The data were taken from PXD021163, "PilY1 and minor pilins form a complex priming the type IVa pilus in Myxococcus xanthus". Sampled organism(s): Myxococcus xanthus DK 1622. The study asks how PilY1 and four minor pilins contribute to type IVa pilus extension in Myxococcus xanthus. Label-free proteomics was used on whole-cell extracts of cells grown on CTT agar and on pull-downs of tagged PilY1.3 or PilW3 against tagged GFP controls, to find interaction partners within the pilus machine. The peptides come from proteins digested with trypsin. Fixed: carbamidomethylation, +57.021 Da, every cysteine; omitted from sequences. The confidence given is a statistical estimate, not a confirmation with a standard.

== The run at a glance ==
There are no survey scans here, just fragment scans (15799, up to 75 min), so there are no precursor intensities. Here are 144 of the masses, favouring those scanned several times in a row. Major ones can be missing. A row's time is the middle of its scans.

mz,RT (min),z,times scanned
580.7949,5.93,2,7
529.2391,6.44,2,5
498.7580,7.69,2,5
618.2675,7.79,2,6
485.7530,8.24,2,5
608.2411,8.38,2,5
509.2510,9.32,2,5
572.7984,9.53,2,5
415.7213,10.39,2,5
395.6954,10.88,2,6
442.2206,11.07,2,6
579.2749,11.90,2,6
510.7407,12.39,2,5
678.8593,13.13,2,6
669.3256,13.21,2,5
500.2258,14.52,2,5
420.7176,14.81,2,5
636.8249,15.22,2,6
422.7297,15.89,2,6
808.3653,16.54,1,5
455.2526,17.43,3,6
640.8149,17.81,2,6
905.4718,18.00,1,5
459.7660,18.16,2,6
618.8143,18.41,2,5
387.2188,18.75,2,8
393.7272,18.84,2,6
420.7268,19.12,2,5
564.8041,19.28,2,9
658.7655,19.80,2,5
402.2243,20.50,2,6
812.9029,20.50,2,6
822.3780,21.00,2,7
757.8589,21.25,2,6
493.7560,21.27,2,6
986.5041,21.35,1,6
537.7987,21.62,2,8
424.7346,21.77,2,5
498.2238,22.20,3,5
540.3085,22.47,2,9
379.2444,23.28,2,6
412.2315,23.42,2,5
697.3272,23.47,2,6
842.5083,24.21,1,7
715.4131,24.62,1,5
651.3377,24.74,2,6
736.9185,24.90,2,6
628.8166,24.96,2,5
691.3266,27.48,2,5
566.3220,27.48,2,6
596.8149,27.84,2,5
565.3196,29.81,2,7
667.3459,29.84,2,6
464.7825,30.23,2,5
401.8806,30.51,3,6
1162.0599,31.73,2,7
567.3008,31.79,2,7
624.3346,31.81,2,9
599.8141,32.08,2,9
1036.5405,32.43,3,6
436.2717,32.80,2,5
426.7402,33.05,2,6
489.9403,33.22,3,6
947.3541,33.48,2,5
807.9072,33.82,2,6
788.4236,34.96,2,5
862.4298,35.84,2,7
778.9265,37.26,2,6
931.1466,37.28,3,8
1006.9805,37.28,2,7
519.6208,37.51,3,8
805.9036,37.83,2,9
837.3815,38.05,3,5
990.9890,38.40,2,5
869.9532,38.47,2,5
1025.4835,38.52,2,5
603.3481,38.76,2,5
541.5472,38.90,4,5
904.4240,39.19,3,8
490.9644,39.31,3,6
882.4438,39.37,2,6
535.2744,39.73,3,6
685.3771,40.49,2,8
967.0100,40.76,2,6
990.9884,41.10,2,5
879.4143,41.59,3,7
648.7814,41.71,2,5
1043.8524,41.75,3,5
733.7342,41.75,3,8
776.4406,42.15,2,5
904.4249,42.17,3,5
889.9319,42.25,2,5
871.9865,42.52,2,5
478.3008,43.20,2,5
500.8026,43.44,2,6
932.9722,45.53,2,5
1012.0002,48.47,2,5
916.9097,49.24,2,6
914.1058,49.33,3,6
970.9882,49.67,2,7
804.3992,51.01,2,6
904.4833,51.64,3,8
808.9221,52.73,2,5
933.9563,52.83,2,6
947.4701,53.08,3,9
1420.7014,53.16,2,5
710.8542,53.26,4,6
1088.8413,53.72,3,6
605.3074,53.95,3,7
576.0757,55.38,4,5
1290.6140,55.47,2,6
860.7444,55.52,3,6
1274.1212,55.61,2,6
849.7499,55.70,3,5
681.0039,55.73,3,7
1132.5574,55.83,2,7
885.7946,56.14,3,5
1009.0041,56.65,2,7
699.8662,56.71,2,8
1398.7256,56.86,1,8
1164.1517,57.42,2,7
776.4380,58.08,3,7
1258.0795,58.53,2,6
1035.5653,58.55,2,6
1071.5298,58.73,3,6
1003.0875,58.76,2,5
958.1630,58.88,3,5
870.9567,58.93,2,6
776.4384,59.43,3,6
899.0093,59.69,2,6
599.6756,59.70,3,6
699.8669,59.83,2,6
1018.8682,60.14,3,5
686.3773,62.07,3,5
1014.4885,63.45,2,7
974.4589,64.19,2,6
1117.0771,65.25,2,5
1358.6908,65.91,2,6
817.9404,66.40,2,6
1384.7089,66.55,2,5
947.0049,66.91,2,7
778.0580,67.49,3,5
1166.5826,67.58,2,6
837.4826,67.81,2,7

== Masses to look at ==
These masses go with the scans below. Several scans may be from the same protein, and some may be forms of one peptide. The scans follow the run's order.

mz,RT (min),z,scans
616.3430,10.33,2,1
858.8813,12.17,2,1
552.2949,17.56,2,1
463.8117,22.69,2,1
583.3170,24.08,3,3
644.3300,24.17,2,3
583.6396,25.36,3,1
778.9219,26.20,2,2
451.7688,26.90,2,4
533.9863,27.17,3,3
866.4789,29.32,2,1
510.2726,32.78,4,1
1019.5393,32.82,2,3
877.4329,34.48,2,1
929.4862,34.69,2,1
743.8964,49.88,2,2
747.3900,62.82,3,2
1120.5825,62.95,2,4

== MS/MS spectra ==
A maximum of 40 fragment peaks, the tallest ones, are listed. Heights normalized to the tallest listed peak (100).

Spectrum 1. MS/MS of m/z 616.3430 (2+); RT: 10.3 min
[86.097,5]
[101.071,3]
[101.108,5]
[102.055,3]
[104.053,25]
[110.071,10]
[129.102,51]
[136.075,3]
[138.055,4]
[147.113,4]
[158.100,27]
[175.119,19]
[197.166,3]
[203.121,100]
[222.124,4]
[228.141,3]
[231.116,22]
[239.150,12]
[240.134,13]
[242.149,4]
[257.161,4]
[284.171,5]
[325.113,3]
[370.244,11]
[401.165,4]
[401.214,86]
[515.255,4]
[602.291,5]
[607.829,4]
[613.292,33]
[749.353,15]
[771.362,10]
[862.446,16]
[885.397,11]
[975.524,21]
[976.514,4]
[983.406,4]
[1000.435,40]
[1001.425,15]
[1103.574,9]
Fragment ions: y1 (147.113), y2 (284.171), y5 (515.255), y6 (602.291), y7 (749.353), y8 (862.446), y9 (975.524), y10 (1103.574), b2 (257.161), b3 (370.244), y1-H2O (129.102), b2-H2O (239.150), b2-NH3 (240.134), a1 (101.108), prec-NH3(2+) (607.829), immonium L/I (86.097), immonium Q (101.071), immonium H (110.071)
Putative peptide: KQILFSSGSHK
P(correct): 99%
Probable co-eluting peptide: MVDNGTPDPER/2 at m/z 615.77, with y1 (175.119), b2 (231.116), y3 (401.214), y5 (613.292), y7 (771.362), y9 (1000.435)

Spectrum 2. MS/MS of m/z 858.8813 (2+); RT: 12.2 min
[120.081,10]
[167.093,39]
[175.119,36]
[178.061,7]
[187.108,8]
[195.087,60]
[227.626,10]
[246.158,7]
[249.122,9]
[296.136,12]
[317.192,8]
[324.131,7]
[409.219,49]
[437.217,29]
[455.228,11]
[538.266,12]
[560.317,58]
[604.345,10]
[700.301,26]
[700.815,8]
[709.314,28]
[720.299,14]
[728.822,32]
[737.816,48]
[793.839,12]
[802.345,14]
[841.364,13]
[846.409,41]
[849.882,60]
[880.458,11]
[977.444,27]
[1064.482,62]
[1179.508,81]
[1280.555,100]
Fragment ions: y1 (175.119), y5 (560.317), y8 (846.409), y9 (977.444), y10 (1064.482), y11 (1179.508), y12 (1280.555), y13(2+) (709.314), y14(2+) (737.816), y15(2+) (802.345), b4 (437.217), b5 (538.266), y13-H2O(2+) (700.301), y14-H2O(2+) (728.822), y15-NH3(2+) (793.839), a4 (409.219), prec-H2O(2+) (849.882), int(GH-CO) (167.093), int(GH) (195.087), int(GHT) (296.136), int(EGH) (324.131)
Putative peptide: IEGHTDSMGNDASNLR
P(correct): 99%

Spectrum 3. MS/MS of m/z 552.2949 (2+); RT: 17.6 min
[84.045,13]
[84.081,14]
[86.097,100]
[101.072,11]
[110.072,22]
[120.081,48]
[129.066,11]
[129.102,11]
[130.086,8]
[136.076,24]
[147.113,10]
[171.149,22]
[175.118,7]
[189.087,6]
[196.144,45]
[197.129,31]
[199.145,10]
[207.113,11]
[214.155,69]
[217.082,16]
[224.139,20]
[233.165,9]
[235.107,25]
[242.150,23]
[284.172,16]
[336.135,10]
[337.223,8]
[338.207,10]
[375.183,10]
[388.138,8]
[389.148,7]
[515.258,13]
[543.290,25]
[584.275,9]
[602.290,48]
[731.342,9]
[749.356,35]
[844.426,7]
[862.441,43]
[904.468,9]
Relative to scan 1, this peptide measures about 128.10 Da lighter. Recurring here: scan 1's y1, y2, y5, y6, y7 and y8. Shifted by that mass: scan 1's b3 to 242.150 (b2 here).
Fragment ions: y1 (147.113), y2 (284.172), y5 (515.258), y6 (602.290), y7 (749.356), y7(2+) (375.183), y8 (862.441), b2 (242.150), y1-H2O (129.102), y1-NH3 (130.086), y6-H2O (584.275), y7-H2O (731.342), y8-H2O (844.426), b2-H2O (224.139), b3-H2O (337.223), b3-NH3 (338.207), a1 (101.072), a2 (214.155), prec-H2O(2+) (543.290), int(FS-CO) (207.113), int(FS) (235.107), immonium Q-NH3 (84.045), immonium K-NH3 (84.081), immonium L/I (86.097), immonium H (110.072), immonium F (120.081)
Putative peptide: QILFSSGSHK
P(correct): 99%

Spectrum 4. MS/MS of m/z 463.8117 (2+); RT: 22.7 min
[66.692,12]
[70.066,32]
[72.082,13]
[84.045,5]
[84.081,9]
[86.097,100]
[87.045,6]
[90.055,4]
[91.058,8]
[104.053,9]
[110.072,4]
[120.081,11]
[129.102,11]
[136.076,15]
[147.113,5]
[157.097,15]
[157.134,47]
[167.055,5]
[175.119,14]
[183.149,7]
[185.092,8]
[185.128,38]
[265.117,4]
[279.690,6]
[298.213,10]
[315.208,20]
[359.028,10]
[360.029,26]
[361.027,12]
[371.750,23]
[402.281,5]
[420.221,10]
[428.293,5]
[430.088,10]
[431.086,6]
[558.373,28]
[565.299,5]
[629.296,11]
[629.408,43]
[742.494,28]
Fragment ions: y1 (175.119), y3 (402.281), y5 (558.373), y5(2+) (279.690), y6 (629.408), y6(2+) (315.208), y7 (742.494), y7(2+) (371.750), y8(2+) (428.293), b2 (185.128), b3 (298.213), a2 (157.134), int(GV-CO) (129.102), int(GV) (157.097), immonium V (72.082), immonium K-NH3 (84.081), immonium L/I (86.097)
Putative peptide: ALIAGVKVR
P(correct): 99%

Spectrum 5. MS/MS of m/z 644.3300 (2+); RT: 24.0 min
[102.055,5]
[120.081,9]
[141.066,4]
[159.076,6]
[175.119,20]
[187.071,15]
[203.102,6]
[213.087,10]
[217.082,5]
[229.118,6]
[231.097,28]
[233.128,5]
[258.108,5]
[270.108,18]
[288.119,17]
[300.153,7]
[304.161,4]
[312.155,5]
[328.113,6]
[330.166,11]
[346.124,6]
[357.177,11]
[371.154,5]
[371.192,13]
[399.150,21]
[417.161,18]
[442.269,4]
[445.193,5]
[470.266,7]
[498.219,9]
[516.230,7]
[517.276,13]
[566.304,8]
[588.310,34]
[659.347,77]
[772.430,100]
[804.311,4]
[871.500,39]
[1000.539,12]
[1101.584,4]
Fragment ions: y1 (175.119), y2 (304.161), y4 (517.276), y5 (588.310), y6 (659.347), y7 (772.430), y8 (871.500), y9 (1000.539), y10 (1101.584), b2 (187.071), b3 (288.119), b4 (417.161), b5 (516.230), b3-H2O (270.108), b4-H2O (399.150), b5-H2O (498.219), a2 (159.076), int(TE-CO) (203.102), int(TE-H2O) (213.087), int(DT) (217.082), int(EV) (229.118), int(TE) (231.097), int(TEV-H2O) (312.155), int(DTE-H2O) (328.113), int(TEV) (330.166), int(DTE) (346.124), int(DTEV) (445.193), immonium E (102.055)
Putative peptide: ADTEVLAANVER
P(correct): 99%

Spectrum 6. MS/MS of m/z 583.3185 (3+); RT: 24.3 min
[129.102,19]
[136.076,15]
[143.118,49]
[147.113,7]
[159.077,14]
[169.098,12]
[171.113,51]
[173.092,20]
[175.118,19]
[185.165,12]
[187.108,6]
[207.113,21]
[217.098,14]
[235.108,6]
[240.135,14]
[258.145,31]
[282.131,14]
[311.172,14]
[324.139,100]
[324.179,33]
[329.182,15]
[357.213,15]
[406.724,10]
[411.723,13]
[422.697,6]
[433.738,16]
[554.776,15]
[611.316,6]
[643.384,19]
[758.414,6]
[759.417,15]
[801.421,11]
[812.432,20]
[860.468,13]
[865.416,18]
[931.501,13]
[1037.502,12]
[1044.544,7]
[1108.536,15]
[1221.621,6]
Fragment ions: y1 (175.118), y8 (865.416), y10 (1037.502), y11 (1108.536), y11(2+) (554.776), y12 (1221.621), y12(2+) (611.316), b2 (171.113), b3 (258.145), b4 (329.182), y8-CH4SO (801.421), y11-CH4SO (1044.544), b3-H2O (240.135), b4-H2O (311.172), a2 (143.118), int(SAVV) (357.213)
Putative peptide: VASAVVIATAGTGAEM(+15.99)KR
P(correct): 90%

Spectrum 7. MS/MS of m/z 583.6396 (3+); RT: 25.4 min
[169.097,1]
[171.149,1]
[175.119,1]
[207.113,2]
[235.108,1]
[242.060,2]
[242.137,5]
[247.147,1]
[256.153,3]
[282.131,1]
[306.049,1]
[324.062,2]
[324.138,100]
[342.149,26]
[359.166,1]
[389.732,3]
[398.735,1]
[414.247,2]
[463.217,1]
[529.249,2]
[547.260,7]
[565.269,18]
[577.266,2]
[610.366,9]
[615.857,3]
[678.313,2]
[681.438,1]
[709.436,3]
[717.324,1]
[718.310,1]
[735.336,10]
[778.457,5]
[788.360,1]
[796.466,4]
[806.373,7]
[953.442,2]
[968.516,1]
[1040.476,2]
Fragment ions: y1 (175.119), y5 (577.266), y6 (678.313), y7 (735.336), y8 (806.373), y9 (953.442), y10 (1040.476), b4 (414.247), b5(2+) (256.153), b6 (610.366), b7 (709.436), b8 (796.466), b8(2+) (398.735), y3-NH3 (359.166), y7-H2O (717.324), y7-NH3 (718.310), y8-H2O (788.360), b5-H2O(2+) (247.147), b8-H2O (778.457), b8-H2O(2+) (389.732), a7 (681.438)
Putative peptide: RAVSPVVSFAGTNSNSR
P(correct): 99%

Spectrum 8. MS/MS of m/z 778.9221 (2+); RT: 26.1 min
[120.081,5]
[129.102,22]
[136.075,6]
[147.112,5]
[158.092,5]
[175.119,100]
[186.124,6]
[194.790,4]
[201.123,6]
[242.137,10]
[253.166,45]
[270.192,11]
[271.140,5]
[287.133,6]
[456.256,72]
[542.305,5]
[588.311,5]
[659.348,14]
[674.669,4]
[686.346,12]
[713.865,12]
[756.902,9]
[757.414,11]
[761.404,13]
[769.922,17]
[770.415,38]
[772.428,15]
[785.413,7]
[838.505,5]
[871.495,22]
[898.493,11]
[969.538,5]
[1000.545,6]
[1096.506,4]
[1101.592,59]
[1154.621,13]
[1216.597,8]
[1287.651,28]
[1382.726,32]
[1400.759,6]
Compared with scan 5, this peptide measures about 269.18 Da heavier. The peaks in common include that scan's y1, y5, y6, y7, y8, y9 and y10. Shifted by that mass: scan 5's b2 to 456.256 (b4 here), b4 to 686.346 (b6 here), b5 to 785.413 (b7 here).
Fragment ions: y1 (175.119), y5 (588.311), y6 (659.348), y7 (772.428), y8 (871.495), y9 (1000.545), y10 (1101.592), y11 (1216.597), y12 (1287.651), b2 (270.192), b4 (456.256), b6 (686.346), b7 (785.413), b8 (898.493), b9 (969.538), b11 (1154.621), b13 (1382.726), y1-NH3 (158.092), y2-NH3 (287.133), y13-NH3(2+) (713.865), b2-NH3 (253.166), a7 (757.414), prec-H2O(2+) (769.922), prec-NH3(2+) (770.415)
Putative peptide: IRADTEVLAANVER
P(correct): 99%

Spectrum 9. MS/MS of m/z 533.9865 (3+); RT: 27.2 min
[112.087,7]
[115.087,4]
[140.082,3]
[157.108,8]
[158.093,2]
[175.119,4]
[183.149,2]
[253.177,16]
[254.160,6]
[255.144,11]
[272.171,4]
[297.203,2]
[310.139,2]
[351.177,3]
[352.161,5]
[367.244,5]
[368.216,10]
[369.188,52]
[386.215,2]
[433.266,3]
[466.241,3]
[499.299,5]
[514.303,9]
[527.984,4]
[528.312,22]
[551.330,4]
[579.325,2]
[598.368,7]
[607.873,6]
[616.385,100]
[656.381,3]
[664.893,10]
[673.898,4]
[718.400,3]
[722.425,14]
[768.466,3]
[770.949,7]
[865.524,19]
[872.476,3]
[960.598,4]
Fragment ions: y1 (175.119), y2 (272.171), y3 (386.215), y4 (499.299), y5 (598.368), y7 (768.466), y8 (865.524), y8(2+) (433.266), y11(2+) (616.385), y12(2+) (673.898), y13(2+) (722.425), b2 (254.160), b3 (369.188), b4 (466.241), b5 (579.325), b6(2+) (368.216), b10(2+) (551.330), b11(2+) (607.873), b12(2+) (664.893), y1-H2O (157.108), y1-NH3 (158.093), y2-NH3 (255.144), b3-H2O (351.177), b3-NH3 (352.161), b6-NH3 (718.400), b8-NH3 (872.476), b12-NH3(2+) (656.381), prec-H2O(3+) (527.984), prec-NH3(3+) (528.312), int(PDP) (310.139), int(PIR) (367.244), immonium R-NH3 (112.087)
Putative peptide: RPDPIRPGIVLNPR
P(correct): 99%

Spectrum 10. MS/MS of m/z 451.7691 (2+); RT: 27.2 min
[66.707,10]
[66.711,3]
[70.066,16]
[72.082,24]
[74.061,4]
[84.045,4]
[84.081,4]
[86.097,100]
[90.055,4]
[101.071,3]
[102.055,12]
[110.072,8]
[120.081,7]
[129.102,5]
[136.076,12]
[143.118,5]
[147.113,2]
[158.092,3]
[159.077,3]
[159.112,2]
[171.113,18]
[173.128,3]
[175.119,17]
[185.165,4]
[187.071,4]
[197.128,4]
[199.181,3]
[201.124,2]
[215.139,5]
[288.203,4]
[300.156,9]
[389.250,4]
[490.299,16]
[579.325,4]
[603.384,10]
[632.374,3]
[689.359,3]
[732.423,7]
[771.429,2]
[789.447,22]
Fragment ions: y1 (175.119), y2 (288.203), y3 (389.250), y4 (490.299), y5 (603.384), y6 (732.423), y7 (789.447), b2 (171.113), b3 (300.156), y1-NH3 (158.092), y7-H2O (771.429), a2 (143.118), int(GE-CO) (159.077), int(GE) (187.071), int(IT-H2O) (197.128), int(IT) (215.139), immonium T (74.061), immonium E-H2O (84.045), immonium L/I (86.097), immonium E (102.055)
Putative peptide: LGEITTLR
P(correct): 99%

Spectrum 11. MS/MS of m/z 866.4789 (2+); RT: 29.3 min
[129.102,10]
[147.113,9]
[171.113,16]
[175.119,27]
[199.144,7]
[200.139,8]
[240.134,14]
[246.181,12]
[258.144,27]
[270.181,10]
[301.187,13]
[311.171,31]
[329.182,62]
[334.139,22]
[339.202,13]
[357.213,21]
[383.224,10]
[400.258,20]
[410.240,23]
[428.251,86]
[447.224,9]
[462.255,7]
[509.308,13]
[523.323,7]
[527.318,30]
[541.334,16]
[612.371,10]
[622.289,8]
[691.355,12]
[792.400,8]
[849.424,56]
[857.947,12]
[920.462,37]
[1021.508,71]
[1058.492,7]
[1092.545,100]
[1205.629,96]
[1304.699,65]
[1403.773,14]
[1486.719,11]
Against scan 6, the neutral mass is about 15.99 Da lighter. Recurring here: scan 6's b2, b3, b4 and y1. Shifted by that mass: scan 6's y8 to 849.424, y10 to 1021.508, y11 to 1092.545, y12 to 1205.629.
Fragment ions: y1 (175.119), y6 (691.355), y7 (792.400), y8 (849.424), y9 (920.462), y10 (1021.508), y11 (1092.545), y12 (1205.629), y13 (1304.699), y14 (1403.773), b2 (171.113), b3 (258.144), b4 (329.182), b5 (428.251), b6 (527.318), b3-H2O (240.134), b4-H2O (311.171), b5-H2O (410.240), b6-H2O (509.308), a4 (301.187), a5 (400.258), int(VV) (199.144), int(AVV) (270.181), int(SAVV) (357.213)
Putative peptide: VASAVVIATAGTGAEMKR
P(correct): 90%

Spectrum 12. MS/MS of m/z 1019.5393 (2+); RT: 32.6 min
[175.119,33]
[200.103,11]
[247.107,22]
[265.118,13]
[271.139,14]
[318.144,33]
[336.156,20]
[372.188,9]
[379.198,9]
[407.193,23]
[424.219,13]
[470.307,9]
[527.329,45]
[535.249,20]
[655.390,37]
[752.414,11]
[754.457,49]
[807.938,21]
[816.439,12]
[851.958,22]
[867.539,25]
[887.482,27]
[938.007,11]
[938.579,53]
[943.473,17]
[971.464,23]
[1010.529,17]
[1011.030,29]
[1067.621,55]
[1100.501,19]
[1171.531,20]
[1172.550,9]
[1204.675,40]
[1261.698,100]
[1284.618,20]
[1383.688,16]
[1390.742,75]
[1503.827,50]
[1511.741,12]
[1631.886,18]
Fragment ions: y1 (175.119), y4 (470.307), y5 (527.329), y6 (655.390), y7 (754.457), y8 (867.539), y9 (938.579), y10 (1067.621), y11 (1204.675), y12 (1261.698), y13 (1390.742), y14 (1503.827), y14(2+) (752.414), y15 (1631.886), y15(2+) (816.439), y16(2+) (851.958), y17(2+) (887.482), y18(2+) (938.007), b2 (265.118), b3 (336.156), b4 (407.193), b5 (535.249), b9 (971.464), b10 (1100.501), b11 (1171.531), b12 (1284.618), b13 (1383.688), b14 (1511.741), y15-NH3(2+) (807.938), b2-H2O (247.107), b3-H2O (318.144), a4 (379.198), prec-H2O(2+) (1010.529), prec-NH3(2+) (1011.030), int(AQ) (200.103), int(AAQ) (271.139), int(TAAQ) (372.188)
Putative peptide: YTAAQLEGHEAIVQGPVVR
P(correct): 99%

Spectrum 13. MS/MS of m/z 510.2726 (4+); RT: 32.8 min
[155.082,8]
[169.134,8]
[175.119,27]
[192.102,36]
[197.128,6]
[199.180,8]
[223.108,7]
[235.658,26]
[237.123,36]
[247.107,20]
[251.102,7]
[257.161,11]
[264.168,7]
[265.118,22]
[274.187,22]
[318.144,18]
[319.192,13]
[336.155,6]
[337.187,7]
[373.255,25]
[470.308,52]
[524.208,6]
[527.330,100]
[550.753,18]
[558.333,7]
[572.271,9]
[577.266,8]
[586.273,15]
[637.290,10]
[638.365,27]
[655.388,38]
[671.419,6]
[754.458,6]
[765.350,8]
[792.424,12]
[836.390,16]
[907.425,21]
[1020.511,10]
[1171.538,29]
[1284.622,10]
The same neutral mass as scan 12, at another charge and at about the same time. Shared peaks include that scan's b3, b11, b12, y1, y4, y5, y6 and y7.
Fragment ions: y1 (175.119), y2 (274.187), y3 (373.255), y4 (470.308), y4(2+) (235.658), y5 (527.330), y5(2+) (264.168), y6 (655.388), y7 (754.458), b2 (265.118), b3 (336.155), b10(2+) (550.753), b11 (1171.538), b11(2+) (586.273), b12 (1284.622), y2-NH3 (257.161), y6-NH3 (638.365), b2-H2O (247.107), b3-H2O (318.144), b11-H2O(2+) (577.266), a2 (237.123), int(GP) (155.082), int(PV-CO) (169.134), int(PV) (197.128)
Putative peptide: YTAAQLEGHEAIVQGPVVR
P(correct): 99%

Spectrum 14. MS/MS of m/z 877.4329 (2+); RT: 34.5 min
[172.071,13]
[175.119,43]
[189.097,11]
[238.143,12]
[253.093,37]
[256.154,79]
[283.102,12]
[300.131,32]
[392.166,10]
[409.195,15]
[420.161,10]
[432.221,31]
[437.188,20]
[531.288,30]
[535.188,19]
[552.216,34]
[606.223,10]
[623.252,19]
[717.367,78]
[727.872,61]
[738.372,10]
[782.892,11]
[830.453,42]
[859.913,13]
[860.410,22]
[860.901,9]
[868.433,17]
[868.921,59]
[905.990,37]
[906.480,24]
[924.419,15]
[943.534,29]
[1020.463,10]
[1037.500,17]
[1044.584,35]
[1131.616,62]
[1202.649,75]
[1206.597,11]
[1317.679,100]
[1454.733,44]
Fragment ions: y1 (175.119), y3 (432.221), y4 (531.288), y5 (717.367), y6 (830.453), y7 (943.534), y8 (1044.584), y9 (1131.616), y10 (1202.649), y11 (1317.679), y12 (1454.733), y12(2+) (727.872), b2 (172.071), b3 (300.131), b4 (437.188), b5 (552.216), b6 (623.252), b9 (924.419), b10 (1037.500), y13-H2O(2+) (782.892), b3-NH3 (283.102), b4-NH3 (420.161), b5-NH3 (535.188), b6-NH3 (606.223), a4 (409.195), prec-H2O(2+) (868.433), prec-NH3(2+) (868.921), int(HD) (253.093)
Putative peptide: NGQHDASTLIWVQER
P(correct): 99%

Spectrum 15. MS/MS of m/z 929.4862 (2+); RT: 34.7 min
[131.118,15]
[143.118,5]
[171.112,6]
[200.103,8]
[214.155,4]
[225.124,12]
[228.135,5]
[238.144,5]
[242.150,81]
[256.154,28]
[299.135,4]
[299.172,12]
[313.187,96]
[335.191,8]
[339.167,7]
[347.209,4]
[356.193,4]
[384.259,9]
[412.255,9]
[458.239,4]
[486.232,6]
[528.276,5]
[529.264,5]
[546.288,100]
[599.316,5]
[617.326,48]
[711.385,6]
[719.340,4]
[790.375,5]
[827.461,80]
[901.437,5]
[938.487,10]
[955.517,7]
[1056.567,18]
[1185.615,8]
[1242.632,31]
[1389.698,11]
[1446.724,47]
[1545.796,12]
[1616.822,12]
Fragment ions: y3 (335.191), y5 (546.288), y6 (617.326), y8 (827.461), y9 (955.517), y10 (1056.567), y11 (1185.615), y12 (1242.632), y13 (1389.698), y14 (1446.724), y15 (1545.796), y16 (1616.822), b2 (242.150), b3 (313.187), b4 (412.255), y5-H2O (528.276), y5-NH3 (529.264), y9-NH3 (938.487), b2-NH3 (225.124), b6-NH3 (599.316), a2 (214.155), a4 (384.259), int(AV-CO) (143.118), int(AV) (171.112), int(QA) (200.103), int(AVG) (228.135), int(PNS) (299.135), int(QAV) (299.172), int(QAVG) (356.193)
Putative peptide: IQAVGFGETQPIAPNSTK
P(correct): 99%

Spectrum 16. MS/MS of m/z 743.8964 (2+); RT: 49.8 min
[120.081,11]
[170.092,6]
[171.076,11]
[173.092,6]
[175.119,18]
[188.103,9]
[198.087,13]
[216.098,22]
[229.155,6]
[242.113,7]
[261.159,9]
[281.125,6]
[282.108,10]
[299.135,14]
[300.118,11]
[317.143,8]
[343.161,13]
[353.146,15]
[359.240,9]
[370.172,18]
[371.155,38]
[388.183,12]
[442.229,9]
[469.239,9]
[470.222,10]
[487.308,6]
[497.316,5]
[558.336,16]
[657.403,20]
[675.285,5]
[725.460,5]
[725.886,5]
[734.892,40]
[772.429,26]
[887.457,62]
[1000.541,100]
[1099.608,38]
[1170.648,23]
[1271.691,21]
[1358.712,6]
Fragment ions: y1 (175.119), y3 (359.240), y5 (558.336), y6 (657.403), y7 (772.429), y8 (887.457), y9 (1000.541), y10 (1099.608), y11 (1170.648), y12 (1271.691), b2 (216.098), b3 (317.143), b4 (388.183), b2-H2O (198.087), b3-H2O (299.135), b3-NH3 (300.118), b4-H2O (370.172), b4-NH3 (371.155), b5-H2O (469.239), b5-NH3 (470.222), a2 (188.103), prec-H2O(2+) (734.892), int(TA) (173.092)
Putative peptide: QSTAVLDDVAQALR
P(correct): 99%

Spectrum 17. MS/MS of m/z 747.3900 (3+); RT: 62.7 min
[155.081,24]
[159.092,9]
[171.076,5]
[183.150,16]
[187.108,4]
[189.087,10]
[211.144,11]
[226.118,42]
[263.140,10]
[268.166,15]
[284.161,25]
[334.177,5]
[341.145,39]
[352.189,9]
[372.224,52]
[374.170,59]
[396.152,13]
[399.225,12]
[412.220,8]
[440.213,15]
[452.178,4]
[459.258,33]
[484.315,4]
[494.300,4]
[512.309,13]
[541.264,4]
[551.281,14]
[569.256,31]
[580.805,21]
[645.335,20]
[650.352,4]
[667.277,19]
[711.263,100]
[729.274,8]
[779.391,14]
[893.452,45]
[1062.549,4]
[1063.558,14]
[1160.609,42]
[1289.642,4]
Fragment ions: y3 (372.224), y4 (459.258), y5 (645.335), y7 (893.452), y9 (1063.558), y10 (1160.609), y10(2+) (580.805), y11 (1289.642), b2 (189.087), b4 (399.225), b5 (512.309), b2-H2O (171.076), b3-H2O (284.161), b5-H2O (494.300), b10-H2O (1062.549), a5 (484.315), int(PGI) (268.166), int(PQD) (341.145), int(PQDV) (440.213), int(PLPQD) (551.281), int(PQDVE) (569.256), int(PLPQDV) (650.352), immonium W (159.092)
Putative peptide: TSLPLPQDVEPGIFTWSPQK
P(correct): 99%

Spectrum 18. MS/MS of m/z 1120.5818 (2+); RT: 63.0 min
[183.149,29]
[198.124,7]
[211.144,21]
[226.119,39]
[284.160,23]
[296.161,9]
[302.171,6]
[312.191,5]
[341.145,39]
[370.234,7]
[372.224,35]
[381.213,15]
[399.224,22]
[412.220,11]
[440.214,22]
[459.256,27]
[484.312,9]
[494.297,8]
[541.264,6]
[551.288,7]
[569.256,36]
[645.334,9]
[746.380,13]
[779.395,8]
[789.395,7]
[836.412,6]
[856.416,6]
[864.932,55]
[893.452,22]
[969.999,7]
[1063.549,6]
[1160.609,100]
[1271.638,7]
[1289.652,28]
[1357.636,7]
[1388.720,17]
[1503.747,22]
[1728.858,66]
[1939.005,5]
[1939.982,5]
Same neutral mass as scan 17, at another charge and at about the same time. Recurring here: scan 17's b4, y3, y4, y5, y7, y9, y10 and y11.
Fragment ions: y3 (372.224), y4 (459.256), y5 (645.334), y6 (746.380), y7 (893.452), y9 (1063.549), y10 (1160.609), y11 (1289.652), y12 (1388.720), y13 (1503.747), y15 (1728.858), y15(2+) (864.932), y17 (1939.005), y17(2+) (969.999), b3 (302.171), b4 (399.224), y11-H2O (1271.638), y15-NH3(2+) (856.416), b3-H2O (284.160), b4-H2O (381.213), b5-H2O (494.297), int(LP-CO) (183.149), int(PQ-CO) (198.124), int(LP) (211.144), int(PQ) (226.119), int(PQD) (341.145), int(PQDV) (440.214), int(PQDVE) (569.256)
Putative peptide: TSLPLPQDVEPGIFTWSPQK
P(correct): 99%

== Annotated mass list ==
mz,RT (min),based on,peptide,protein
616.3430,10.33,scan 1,KQILFSSGSHK,OmpA domain protein (Q1D1X6)
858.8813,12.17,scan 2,IEGHTDSMGNDASNLR,OmpA domain protein (Q1D1X6)
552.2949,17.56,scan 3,QILFSSGSHK,OmpA domain protein (Q1D1X6)
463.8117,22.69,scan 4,ALIAGVKVR,Lipoprotein (Q1D8U6)
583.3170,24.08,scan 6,VASAVVIATAGTGAEM(+15.99)KR,Lipoprotein (Q1D8U6)
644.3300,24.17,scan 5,ADTEVLAANVER,OmpA domain protein (Q1D1X6)
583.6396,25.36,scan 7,RAVSPVVSFAGTNSNSR,Lipoprotein (Q1D8U6)
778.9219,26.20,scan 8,IRADTEVLAANVER,OmpA domain protein (Q1D1X6)
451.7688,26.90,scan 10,LGEITTLR,Lipoprotein (Q1D8U6)
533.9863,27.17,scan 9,RPDPIRPGIVLNPR,Lipoprotein (Q1D8U6)
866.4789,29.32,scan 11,VASAVVIATAGTGAEMKR,Lipoprotein (Q1D8U6)
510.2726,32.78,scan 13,YTAAQLEGHEAIVQGPVVR,Lipoprotein (Q1D8U6)
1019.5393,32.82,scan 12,YTAAQLEGHEAIVQGPVVR,Lipoprotein (Q1D8U6)
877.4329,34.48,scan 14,NGQHDASTLIWVQER,Lipoprotein (Q1D8U6)
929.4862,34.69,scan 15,IQAVGFGETQPIAPNSTK,OmpA domain protein (Q1D1X6)
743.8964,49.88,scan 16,QSTAVLDDVAQALR,OmpA domain protein (Q1D1X6)
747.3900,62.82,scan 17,TSLPLPQDVEPGIFTWSPQK,Lipoprotein (Q1D8U6)
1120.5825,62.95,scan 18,TSLPLPQDVEPGIFTWSPQK,Lipoprotein (Q1D8U6)

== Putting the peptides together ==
- Scans 1, 2, 3, 5, 8, 15 and 16: 7 peptides of OmpA domain protein (MXAN_5194, Q1D1X6). These scans cover residues 31-44, 368-378, 383-396, 406-421 and 444-461 of its 476 residues.
- Scans 4, 6, 7, 9, 10, 11, 12, 13, 14, 17 and 18: 8 peptides of Lipoprotein (MXAN_2710, Q1D8U6). These scans cover residues 58-65, 119-152, 180-188, 235-254, 296-309, 375-389 and 509-527 of its 531 residues.